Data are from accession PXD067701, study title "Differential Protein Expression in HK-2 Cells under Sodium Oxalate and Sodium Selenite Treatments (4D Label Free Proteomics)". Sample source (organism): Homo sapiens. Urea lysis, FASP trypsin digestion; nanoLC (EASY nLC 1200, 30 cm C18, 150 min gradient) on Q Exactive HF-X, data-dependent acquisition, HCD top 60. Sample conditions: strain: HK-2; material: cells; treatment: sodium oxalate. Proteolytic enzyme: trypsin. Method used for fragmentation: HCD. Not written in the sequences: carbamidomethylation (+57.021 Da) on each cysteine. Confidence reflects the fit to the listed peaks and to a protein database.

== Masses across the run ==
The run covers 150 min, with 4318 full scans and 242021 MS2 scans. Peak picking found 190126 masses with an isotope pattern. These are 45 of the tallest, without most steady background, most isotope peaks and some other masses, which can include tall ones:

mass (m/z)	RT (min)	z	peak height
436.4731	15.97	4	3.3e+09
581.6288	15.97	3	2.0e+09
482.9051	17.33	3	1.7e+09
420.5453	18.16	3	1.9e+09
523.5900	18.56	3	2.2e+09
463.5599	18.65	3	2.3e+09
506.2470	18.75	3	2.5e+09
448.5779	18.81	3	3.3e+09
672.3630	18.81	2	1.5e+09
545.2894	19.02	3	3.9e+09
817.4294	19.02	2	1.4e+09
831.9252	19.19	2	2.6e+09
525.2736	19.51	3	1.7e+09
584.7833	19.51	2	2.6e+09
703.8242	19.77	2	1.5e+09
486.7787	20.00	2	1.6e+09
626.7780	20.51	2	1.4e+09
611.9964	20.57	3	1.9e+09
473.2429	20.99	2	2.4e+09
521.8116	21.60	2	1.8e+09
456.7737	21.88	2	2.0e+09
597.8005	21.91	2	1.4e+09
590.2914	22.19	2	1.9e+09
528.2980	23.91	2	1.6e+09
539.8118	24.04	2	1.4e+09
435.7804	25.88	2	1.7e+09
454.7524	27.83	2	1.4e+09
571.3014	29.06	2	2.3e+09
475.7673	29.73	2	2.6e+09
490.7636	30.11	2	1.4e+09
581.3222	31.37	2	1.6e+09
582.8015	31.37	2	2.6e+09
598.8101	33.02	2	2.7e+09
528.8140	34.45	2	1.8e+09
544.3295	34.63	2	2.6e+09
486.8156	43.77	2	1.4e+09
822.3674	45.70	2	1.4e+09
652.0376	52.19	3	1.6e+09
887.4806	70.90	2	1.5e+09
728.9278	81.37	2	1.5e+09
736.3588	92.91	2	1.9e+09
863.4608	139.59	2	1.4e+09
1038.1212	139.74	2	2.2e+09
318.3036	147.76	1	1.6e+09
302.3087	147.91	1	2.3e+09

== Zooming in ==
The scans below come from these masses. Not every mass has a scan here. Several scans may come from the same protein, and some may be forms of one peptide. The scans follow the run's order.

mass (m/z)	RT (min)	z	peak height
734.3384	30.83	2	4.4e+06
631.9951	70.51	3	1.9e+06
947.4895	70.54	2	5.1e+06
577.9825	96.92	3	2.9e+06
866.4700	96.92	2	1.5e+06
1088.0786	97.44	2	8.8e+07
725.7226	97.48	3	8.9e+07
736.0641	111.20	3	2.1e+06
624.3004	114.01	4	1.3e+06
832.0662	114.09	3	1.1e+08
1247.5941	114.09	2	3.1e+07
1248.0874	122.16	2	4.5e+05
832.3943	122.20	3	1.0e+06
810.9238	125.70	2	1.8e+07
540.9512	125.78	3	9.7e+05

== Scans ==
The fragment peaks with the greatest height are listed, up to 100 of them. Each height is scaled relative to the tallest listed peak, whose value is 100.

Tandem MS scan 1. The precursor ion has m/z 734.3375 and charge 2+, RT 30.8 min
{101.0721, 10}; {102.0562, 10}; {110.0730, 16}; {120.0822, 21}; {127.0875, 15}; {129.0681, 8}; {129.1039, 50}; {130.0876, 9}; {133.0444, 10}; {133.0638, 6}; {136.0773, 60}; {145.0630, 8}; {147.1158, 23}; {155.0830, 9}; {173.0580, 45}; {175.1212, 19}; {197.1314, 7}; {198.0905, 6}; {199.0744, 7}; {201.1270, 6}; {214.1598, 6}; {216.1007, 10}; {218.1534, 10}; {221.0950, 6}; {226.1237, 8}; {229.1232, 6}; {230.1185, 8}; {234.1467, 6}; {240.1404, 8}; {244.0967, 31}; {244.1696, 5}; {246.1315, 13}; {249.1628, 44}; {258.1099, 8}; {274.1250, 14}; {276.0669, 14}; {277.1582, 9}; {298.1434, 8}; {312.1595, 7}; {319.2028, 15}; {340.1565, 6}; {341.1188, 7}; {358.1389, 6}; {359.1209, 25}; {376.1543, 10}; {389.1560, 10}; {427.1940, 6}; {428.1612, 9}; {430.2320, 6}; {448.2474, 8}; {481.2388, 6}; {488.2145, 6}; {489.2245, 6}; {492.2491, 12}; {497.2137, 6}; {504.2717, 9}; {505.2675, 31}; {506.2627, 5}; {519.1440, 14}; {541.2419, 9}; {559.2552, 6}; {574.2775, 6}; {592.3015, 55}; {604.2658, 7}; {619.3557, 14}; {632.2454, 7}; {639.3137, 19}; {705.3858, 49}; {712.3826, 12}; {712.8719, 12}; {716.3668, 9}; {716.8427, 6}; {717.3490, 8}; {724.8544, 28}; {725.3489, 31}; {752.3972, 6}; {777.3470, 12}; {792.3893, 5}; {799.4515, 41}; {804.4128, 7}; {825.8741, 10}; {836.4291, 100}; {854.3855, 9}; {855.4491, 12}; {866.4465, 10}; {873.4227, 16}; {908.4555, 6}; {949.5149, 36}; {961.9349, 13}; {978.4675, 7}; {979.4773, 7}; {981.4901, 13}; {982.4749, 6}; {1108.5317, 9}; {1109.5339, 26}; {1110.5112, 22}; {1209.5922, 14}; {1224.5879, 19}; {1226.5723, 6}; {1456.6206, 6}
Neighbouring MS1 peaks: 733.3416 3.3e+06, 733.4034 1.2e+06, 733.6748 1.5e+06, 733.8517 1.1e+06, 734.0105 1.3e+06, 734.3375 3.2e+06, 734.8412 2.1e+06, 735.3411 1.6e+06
Ranking:
#1 DGADCIMLSGETAK: high, 99%
Peak annotations: y1 147.1158; y2 218.1534; y3 319.2028; y4 448.2474; y5 505.2675; y6 592.3015; y7 705.3858; y8 836.4291; y9 949.5149; y10 1109.5339; y11 1224.5879; b2 173.0580; b3 244.0967; b4 359.1209; b6 632.2454; y1-H2O 129.1039; y1-NH3 130.0876; y2-NH3 201.1270; y4-H2O 430.2320; y12-H2O^2+ 639.3137; b4-H2O 341.1188; a2 145.0630; a3 216.1007; int(DCI) 389.1560; imm E 102.0562; imm C(cam) 133.0444

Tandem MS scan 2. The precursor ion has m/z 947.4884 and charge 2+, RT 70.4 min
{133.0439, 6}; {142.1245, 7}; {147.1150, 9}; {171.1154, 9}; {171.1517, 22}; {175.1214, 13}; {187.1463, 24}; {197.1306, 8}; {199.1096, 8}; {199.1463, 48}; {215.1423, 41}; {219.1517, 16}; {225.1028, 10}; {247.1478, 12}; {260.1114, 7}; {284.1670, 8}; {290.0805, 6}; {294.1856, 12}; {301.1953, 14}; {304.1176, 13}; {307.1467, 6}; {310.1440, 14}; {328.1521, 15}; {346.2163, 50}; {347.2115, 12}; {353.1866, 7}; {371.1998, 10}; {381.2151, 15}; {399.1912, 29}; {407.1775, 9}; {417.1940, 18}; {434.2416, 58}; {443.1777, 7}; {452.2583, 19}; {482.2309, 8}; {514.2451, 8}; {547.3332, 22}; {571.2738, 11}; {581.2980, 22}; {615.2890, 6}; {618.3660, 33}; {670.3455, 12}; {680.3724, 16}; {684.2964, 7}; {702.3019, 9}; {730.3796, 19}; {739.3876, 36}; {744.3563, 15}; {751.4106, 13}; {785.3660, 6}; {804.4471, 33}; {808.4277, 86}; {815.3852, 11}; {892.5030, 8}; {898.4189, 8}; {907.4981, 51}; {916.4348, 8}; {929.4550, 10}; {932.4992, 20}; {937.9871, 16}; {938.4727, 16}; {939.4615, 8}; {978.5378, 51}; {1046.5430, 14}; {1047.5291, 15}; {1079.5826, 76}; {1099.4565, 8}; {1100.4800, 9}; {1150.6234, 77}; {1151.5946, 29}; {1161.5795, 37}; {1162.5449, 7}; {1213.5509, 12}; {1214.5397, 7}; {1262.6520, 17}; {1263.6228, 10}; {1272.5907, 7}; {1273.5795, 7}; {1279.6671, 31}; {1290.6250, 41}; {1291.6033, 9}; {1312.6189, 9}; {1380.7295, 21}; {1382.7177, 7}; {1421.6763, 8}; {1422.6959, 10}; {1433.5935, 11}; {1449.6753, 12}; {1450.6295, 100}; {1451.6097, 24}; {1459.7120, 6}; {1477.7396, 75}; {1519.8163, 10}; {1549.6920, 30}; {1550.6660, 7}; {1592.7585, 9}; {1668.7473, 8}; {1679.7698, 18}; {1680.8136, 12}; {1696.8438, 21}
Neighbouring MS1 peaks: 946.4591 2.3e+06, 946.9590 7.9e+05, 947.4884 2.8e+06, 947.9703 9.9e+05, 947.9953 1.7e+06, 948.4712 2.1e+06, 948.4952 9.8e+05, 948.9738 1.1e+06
Ranking:
#1 ITSDPTEATAVGAVEASFK: high, 99%
Peak annotations: y1 147.1150; y2 294.1856; y3 381.2151; y4 452.2583; y5 581.2980; y6 680.3724; y7 751.4106; y8 808.4277; y9 907.4981; y10 978.5378; y11 1079.5826; y12 1150.6234; y13 1279.6671; y14 1380.7295; y15 1477.7396; y15^2+ 739.3876; y16 1592.7585; b2 215.1423; b4 417.1940; b5 514.2451; b6 615.2890; b7 744.3563; b8 815.3852; b9 916.4348; y4-H2O 434.2416; y13-NH3 1262.6520; y15-H2O^2+ 730.3796; b2-H2O 197.1306; b3-H2O 284.1670; b4-H2O 399.1912; b9-H2O 898.4189; a2 187.1463; precursor-H2O^2+ 938.4727; int(AV) 171.1154; int(PT) 199.1096; int(TSD) 304.1176; int(PTE-H2O) 310.1440; int(PTE) 328.1521; int(PTEATA) 571.2738

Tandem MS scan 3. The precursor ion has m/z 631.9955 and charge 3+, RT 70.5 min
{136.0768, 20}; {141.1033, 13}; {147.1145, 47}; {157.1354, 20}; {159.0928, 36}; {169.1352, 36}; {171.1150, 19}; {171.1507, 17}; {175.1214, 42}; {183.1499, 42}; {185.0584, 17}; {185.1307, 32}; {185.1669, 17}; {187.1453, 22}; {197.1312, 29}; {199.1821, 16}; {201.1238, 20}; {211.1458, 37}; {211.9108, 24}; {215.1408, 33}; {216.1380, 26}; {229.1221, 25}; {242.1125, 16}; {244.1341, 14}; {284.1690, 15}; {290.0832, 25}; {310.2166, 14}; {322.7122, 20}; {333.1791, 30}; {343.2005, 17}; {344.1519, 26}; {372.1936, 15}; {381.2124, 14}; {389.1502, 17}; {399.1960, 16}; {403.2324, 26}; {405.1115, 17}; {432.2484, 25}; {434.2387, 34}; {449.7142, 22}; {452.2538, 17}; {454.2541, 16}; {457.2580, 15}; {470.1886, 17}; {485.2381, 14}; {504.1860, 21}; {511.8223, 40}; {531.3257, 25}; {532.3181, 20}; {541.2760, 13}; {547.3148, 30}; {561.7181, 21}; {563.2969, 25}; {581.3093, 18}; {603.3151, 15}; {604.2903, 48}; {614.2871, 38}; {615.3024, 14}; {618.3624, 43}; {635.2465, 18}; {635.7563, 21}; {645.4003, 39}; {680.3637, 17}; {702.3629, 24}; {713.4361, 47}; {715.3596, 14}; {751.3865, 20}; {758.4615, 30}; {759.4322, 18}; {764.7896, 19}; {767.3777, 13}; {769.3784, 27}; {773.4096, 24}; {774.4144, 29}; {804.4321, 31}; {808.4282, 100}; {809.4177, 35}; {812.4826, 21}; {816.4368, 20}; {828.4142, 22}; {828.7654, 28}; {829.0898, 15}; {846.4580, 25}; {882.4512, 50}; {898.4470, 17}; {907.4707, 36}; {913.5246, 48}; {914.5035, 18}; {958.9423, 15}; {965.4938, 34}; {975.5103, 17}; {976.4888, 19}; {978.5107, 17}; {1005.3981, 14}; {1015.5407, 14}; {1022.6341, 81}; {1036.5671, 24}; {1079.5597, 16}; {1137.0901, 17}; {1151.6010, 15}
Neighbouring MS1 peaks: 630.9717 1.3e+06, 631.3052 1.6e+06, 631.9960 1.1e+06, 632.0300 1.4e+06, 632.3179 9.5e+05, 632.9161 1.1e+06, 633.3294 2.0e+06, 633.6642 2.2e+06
The same neutral mass as scan 2, in a different charge state and at about the same time. Shared peaks include that scan's b2, b6, y1, y3, y4, y6, y8 and y11.
Ranking:
#1 ITSDPTEATAVGAVEASFK: high, 99%
Peak annotations: y1 147.1145; y3 381.2124; y4 452.2538; y6 680.3637; y7 751.3865; y8 808.4282; y9 907.4707; y9^2+ 454.2541; y10 978.5107; y11 1079.5597; b2 215.1408; b6 615.3024; y4-H2O 434.2387; b2-H2O 197.1312; a2 187.1453

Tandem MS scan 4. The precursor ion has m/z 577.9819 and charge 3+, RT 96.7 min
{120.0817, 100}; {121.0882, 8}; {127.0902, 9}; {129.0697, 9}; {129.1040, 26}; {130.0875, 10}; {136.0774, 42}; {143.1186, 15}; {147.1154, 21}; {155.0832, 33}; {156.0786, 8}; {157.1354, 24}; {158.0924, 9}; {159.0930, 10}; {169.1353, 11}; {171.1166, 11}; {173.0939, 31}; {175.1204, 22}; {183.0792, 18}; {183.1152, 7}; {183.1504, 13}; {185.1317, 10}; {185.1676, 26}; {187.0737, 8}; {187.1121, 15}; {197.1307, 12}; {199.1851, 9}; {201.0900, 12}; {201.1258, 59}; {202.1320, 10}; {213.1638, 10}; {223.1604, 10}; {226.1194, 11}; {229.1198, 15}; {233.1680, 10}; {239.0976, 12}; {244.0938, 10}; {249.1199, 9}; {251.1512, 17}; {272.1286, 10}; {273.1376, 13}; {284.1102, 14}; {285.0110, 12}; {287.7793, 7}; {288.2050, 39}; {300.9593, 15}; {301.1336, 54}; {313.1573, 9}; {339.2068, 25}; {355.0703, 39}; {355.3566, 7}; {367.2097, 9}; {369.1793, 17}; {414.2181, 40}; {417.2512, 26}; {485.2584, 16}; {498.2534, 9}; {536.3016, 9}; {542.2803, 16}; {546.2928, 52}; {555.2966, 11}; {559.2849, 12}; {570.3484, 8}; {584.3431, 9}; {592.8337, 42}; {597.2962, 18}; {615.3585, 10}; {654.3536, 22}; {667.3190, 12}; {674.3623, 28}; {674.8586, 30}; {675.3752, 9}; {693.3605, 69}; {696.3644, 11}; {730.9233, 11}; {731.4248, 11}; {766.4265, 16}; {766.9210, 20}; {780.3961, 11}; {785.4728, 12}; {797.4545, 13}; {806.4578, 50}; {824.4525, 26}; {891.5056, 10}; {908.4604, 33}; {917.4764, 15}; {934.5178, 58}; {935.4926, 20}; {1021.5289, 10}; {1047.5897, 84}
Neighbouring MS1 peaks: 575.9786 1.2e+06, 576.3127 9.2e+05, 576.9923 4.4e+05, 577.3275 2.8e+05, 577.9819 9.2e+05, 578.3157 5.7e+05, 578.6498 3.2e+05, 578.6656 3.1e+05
Ranking:
#1 EAAIYHLQLFEELR: high, 99%
Peak annotations: y1 175.1204; y2 288.2050; y3 417.2512; y4 546.2928; y5 693.3605; y6 806.4578; y7 934.5178; y8 1047.5897; y9^2+ 592.8337; y10^2+ 674.3623; y12^2+ 766.4265; b2 201.0900; b3 272.1286; y1-NH3 158.0924; y7-NH3 917.4764; b2-H2O 183.0792; b6-H2O 667.3190; b7-H2O 780.3961; b8-H2O 908.4604; a2 173.0939; int(AI-CO) 157.1354; int(AI) 185.1317; int(HL) 251.1512; int(YH-CO) 273.1376; int(YH) 301.1336; int(IYH) 414.2181; int(AIYH) 485.2584; int(YHLQ) 542.2803; imm F 120.0817; imm Y 136.0774; y10^2+ isotope 674.8586; y12^2+ isotope 766.9210

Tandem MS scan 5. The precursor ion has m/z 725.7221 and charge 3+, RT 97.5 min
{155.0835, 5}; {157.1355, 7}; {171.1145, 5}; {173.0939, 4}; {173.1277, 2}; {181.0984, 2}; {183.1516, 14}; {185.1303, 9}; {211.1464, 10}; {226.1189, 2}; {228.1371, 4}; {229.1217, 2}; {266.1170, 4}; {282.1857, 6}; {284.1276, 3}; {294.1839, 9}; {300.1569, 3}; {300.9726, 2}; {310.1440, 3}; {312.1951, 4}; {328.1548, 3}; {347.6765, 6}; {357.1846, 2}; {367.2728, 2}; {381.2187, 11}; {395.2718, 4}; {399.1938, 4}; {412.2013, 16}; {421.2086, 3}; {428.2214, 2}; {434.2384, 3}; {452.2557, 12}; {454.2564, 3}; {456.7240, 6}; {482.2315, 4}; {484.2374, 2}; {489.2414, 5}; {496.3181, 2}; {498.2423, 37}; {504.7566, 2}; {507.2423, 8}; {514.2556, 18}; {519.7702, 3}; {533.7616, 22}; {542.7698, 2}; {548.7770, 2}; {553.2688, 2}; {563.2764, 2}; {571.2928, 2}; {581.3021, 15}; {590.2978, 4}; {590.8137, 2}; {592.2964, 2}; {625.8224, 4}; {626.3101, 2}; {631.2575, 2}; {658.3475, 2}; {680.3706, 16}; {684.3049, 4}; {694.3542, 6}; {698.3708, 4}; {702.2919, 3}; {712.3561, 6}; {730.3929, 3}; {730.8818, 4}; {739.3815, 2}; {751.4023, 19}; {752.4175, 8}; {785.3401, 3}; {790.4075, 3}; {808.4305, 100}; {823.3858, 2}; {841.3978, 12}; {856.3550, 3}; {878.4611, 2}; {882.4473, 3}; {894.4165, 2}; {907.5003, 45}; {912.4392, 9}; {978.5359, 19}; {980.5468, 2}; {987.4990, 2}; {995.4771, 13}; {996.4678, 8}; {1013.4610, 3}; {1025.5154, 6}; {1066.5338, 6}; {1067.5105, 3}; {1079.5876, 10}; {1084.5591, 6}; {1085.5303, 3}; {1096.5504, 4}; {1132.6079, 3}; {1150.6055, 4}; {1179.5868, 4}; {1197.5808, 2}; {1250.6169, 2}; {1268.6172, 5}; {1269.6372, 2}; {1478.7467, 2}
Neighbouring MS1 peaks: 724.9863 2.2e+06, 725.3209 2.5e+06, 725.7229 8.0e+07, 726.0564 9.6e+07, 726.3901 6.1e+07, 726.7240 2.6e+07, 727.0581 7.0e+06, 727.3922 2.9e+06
Compared with scan 3, this peptide measures about 281.18 Da heavier. The peaks in common include scan 3's y3, y4, y6, y7, y8 and y9^2+. Shifted by that mass: scan 3's b2 to 496.3181 (b5 here).
Ranking:
#1 LAPITSDPTEATAVGAVEASFK: high, 99%
Peak annotations: y2 294.1839; y3 381.2187; y4 452.2557; y5 581.3021; y6 680.3706; y7 751.4023; y8 808.4305; y9 907.5003; y9^2+ 454.2564; y10 978.5359; y11 1079.5876; y12 1150.6055; y15^2+ 739.3815; b2 185.1303; b3 282.1857; b4 395.2718; b5 496.3181; b7 698.3708; b10 1025.5154; b11 1096.5504; b12 1197.5808; b13 1268.6172; y4-H2O 434.2384; y5-H2O 563.2764; y8-H2O 790.4075; y12-H2O 1132.6079; y15-H2O^2+ 730.3929; y15-NH3^2+ 730.8818; y18-NH3^2+ 882.4473; y20-NH3^2+ 987.4990; b9-H2O 878.4611; b12-H2O 1179.5868; b13-H2O 1250.6169; a2 157.1355; a4 367.2728; int(AT-H2O) 155.0835; int(AV) 171.1145; int(AT) 173.0939; int(PI-CO) 183.1516; int(PI) 211.1464; int(AVG) 228.1371; int(VE) 229.1217; int(AVE) 300.1569; int(PTE-H2O) 310.1440; int(PIT) 312.1951; int(PTE) 328.1548; int(PTEA) 399.1938; int(PITSD) 514.2556

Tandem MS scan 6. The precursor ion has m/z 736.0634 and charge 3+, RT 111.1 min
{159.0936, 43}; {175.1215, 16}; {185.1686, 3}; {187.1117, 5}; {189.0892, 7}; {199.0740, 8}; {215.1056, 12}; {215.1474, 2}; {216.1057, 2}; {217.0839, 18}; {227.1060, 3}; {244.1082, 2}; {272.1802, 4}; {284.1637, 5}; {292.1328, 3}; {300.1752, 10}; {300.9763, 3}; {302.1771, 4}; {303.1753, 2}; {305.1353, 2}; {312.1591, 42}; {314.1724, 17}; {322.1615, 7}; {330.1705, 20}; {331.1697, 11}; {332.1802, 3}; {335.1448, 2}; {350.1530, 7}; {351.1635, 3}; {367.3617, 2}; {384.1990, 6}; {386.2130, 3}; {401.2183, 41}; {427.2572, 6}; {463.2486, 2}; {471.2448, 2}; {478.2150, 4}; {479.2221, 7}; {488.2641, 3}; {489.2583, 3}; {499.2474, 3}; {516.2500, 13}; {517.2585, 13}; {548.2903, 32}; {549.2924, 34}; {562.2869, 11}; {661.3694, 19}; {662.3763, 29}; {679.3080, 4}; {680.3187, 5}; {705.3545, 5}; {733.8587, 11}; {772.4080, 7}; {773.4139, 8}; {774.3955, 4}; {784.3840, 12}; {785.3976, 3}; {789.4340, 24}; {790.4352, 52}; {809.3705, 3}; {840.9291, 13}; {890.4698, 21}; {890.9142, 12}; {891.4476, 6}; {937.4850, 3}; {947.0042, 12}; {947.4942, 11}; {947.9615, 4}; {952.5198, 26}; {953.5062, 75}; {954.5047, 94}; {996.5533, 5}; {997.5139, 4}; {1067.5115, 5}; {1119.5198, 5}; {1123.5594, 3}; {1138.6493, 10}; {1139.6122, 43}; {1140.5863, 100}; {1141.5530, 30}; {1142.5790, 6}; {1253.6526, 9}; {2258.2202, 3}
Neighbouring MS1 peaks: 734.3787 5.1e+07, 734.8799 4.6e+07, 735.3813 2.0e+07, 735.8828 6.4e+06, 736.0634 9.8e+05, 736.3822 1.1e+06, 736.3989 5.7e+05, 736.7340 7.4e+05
Ranking:
#1 DVVIVLTGWRPGSGFTNTMR: fairly high, 90%
Peak annotations: y1 175.1215; y10 1067.5115; y12^2+ 705.3545; y13^2+ 733.8587; y14^2+ 784.3840; y15^2+ 840.9291; y16^2+ 890.4698; y17^2+ 947.0042; y18^2+ 996.5533; b2 215.1056; b3 314.1724; b4 427.2572; y7-NH3 809.3705; a2 187.1117; imm W 159.0936

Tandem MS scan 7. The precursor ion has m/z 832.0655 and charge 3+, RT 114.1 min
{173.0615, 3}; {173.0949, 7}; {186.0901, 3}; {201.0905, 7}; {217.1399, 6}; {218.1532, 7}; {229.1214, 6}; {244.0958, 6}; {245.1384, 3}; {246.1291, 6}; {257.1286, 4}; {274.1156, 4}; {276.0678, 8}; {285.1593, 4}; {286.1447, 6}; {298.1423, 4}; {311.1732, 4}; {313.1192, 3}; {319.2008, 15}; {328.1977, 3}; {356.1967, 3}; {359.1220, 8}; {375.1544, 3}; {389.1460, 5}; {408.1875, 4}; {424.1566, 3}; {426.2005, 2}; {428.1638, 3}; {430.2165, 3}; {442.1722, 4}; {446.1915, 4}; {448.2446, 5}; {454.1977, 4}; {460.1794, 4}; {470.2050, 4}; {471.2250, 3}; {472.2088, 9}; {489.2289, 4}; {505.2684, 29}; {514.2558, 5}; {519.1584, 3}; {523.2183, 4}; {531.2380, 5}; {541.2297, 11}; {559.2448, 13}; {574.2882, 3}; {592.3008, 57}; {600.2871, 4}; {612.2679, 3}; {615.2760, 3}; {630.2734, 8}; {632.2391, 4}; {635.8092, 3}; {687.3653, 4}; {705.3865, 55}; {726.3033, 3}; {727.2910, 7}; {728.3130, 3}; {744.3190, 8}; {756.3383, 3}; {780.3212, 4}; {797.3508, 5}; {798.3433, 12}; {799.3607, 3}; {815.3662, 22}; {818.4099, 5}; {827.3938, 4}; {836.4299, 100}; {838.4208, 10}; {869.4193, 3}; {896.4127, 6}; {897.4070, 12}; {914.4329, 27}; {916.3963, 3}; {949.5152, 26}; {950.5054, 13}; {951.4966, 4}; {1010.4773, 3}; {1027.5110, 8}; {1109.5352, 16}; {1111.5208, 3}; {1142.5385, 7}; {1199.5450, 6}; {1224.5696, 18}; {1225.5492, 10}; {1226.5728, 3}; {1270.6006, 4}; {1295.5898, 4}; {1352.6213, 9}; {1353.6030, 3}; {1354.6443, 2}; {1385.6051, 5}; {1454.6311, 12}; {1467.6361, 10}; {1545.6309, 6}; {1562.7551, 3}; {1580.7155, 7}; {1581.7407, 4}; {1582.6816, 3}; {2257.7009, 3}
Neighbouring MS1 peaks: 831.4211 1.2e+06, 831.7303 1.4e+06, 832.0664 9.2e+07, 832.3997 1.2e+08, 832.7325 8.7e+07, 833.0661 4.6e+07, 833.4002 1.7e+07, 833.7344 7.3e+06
Relative to scan 1, the neutral mass is about 1026.51 Da heavier. The peaks in common include scan 1's y4, y5, y6, y7, y8, y9, y10 and y11. Moved by the same mass: that scan's b3 to 1270.6006 (b14 here), b4 to 1385.6051 (b15 here).
Ranking:
#1 AEGSDVANAVLDGADCIMLSGETAK: high, 99%
Peak annotations: y2 218.1532; y3 319.2008; y4 448.2446; y5 505.2684; y6 592.3008; y7 705.3865; y8 836.4299; y9 949.5152; y10 1109.5352; y11 1224.5696; y12 1295.5898; y13 1352.6213; y14 1467.6361; y15 1580.7155; b2 201.0905; b5 460.1794; b6 559.2448; b7 630.2734; b8 744.3190; b9 815.3662; b10 914.4329; b11 1027.5110; b12 1142.5385; b13 1199.5450; b14 1270.6006; b15 1385.6051; b16 1545.6309; y6-H2O 574.2882; y7-H2O 687.3653; y8-H2O 818.4099; y15-H2O 1562.7551; b6-H2O 541.2297; b7-H2O 612.2679; b8-H2O 726.3033; b8-NH3 727.2910; b9-H2O 797.3508; b9-NH3 798.3433; b10-H2O 896.4127; b10-NH3 897.4070; b11-NH3 1010.4773; a2 173.0949; int(AN) 186.0901; int(LD) 229.1214; int(DGA) 244.0958; int(ANA) 257.1286; int(DC) 276.0678; int(VAN) 285.1593; int(DVA) 286.1447; int(VANA) 356.1967; int(DGAD) 359.1220; int(SGET) 375.1544

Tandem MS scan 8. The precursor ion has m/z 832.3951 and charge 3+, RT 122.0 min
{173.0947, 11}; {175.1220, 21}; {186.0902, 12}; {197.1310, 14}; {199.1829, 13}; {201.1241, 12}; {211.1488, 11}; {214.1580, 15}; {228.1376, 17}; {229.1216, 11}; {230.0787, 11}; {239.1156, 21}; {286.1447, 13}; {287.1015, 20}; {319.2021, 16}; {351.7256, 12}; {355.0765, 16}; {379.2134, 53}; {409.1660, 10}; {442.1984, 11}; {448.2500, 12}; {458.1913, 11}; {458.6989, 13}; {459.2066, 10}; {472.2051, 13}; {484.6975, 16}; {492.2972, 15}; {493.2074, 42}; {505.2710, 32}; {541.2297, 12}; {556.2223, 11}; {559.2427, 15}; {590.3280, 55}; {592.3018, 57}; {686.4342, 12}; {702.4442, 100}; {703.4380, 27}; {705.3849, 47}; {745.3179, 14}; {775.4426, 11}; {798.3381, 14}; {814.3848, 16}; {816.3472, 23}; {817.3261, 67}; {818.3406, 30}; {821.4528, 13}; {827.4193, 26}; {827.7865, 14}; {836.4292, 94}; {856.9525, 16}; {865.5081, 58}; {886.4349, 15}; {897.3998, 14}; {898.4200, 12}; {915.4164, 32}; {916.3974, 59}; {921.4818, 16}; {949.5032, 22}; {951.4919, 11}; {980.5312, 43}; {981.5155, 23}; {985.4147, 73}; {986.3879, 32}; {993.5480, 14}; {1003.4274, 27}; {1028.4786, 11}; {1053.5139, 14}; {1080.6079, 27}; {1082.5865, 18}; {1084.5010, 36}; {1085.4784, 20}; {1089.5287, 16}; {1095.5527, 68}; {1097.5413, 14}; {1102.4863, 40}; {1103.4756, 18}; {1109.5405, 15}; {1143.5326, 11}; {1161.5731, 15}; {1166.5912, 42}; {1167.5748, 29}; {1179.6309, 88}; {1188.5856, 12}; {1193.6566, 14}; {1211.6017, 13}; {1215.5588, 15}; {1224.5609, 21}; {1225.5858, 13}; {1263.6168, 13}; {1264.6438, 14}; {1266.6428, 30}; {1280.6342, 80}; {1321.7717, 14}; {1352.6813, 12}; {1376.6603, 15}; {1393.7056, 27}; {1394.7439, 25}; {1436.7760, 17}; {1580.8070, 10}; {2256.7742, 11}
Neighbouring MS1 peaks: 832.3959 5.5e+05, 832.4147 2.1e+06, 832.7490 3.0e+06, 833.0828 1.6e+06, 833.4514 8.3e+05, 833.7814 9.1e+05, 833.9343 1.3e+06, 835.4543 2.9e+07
Compared with scan 7, this peptide measures about 0.99 Da heavier. The peaks in common include that scan's y4, y5, y6, y7, y8, y9, y10 and y11. Moved by the same mass: that scan's b8 to 745.3179, b9 to 816.3472, b10 to 915.4164, b12 to 1143.5326.
Ranking:
#1 AEGSDVAN[+0.9840]AVLDGADCIMLSGETAK: high, 98%
Peak annotations: y3 319.2021; y4 448.2500; y5 505.2710; y6 592.3018; y7 705.3849; y8 836.4292; y9 949.5032; y10 1109.5405; y11 1224.5609; b6 559.2427; b8 745.3179; b9 816.3472; b10 915.4164; b12 1143.5326; y2-NH3 201.1241; b6-H2O 541.2297; b9-H2O 798.3381; b10-H2O 897.3998; a2 173.0947

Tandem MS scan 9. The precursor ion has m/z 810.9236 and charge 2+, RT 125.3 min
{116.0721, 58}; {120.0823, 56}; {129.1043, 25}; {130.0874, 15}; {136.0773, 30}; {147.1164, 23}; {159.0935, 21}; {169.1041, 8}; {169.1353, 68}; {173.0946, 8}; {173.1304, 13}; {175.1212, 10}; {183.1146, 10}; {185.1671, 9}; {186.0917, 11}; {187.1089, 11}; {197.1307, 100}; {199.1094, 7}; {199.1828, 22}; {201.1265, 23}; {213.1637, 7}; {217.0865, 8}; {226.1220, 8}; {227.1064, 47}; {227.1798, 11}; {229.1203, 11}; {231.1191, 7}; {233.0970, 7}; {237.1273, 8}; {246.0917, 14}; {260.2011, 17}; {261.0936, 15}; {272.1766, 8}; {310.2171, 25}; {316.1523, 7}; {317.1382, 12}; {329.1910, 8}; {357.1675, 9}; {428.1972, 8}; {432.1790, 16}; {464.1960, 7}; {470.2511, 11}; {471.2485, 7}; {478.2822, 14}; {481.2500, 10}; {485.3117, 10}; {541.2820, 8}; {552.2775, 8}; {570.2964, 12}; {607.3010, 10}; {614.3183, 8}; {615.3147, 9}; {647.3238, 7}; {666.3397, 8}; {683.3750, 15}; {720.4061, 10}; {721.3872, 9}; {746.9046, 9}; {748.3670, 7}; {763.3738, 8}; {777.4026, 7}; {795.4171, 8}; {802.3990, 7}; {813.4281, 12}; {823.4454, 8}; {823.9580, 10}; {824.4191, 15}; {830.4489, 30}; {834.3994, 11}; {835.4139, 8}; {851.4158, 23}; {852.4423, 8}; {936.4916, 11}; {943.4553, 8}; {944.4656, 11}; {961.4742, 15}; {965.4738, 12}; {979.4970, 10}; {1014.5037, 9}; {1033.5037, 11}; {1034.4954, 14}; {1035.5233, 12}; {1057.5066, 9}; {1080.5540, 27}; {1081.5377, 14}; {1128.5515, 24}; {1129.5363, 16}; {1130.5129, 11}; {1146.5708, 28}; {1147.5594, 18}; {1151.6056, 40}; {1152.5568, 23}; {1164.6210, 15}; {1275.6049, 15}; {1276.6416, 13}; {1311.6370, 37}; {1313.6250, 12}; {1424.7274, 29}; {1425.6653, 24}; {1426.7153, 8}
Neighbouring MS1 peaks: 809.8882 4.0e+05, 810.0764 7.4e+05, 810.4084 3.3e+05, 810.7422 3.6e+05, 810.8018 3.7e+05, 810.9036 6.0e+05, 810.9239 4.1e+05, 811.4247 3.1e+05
Ranking:
#1 PVICATQMLESMIK: high, 99%
Peak annotations: y1 147.1164; y2 260.2011; y4 478.2822; y5 607.3010; y6 720.4061; y8 979.4970; y9 1080.5540; y10 1151.6056; y11 1311.6370; y12 1424.7274; b2 197.1307; b3 310.2171; b4 470.2511; b5 541.2820; b9 1014.5037; y1-H2O 129.1043; y1-NH3 130.0874; y7-NH3 834.3994; y8-H2O 961.4742; y8-H2O^2+ 481.2500; a2 169.1353; precursor-NH3^2+ 802.3990

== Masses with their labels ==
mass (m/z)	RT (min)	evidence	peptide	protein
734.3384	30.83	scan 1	DGADCIMLSGETAK	PKM (or a close relative)
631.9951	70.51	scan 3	ITSDPTEATAVGAVEASFK	PKM
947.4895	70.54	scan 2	ITSDPTEATAVGAVEASFK	PKM
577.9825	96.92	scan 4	EAAIYHLQLFEELR	PKM
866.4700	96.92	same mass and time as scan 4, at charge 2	EAAIYHLQLFEELR	PKM
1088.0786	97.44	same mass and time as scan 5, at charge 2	LAPITSDPTEATAVGAVEASFK	PKM
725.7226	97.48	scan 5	LAPITSDPTEATAVGAVEASFK	PKM
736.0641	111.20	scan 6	DVVIVLTGWRPGSGFTNTMR	PKM
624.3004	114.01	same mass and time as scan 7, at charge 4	AEGSDVANAVLDGADCIMLSGETAK	PKM
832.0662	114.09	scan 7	AEGSDVANAVLDGADCIMLSGETAK	PKM
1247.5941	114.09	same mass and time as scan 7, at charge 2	AEGSDVANAVLDGADCIMLSGETAK	PKM
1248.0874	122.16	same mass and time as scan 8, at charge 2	AEGSDVAN[+0.9840]AVLDGADCIMLSGETAK	PKM
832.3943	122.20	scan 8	AEGSDVAN[+0.9840]AVLDGADCIMLSGETAK	PKM
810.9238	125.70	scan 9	PVICATQMLESMIK	PKM
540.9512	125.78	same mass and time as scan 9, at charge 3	PVICATQMLESMIK	PKM

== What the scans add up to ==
- Scans 1, 2, 3, 4, 5, 6, 7, 8 and 9: 7 peptides of Pyruvate kinase PKM (PKM, P14618). These scans cover residues 323-336, 343-367, 386-399, 401-422 and 507-526 of its 531 residues. 1 of the peptides could also come from a close relative.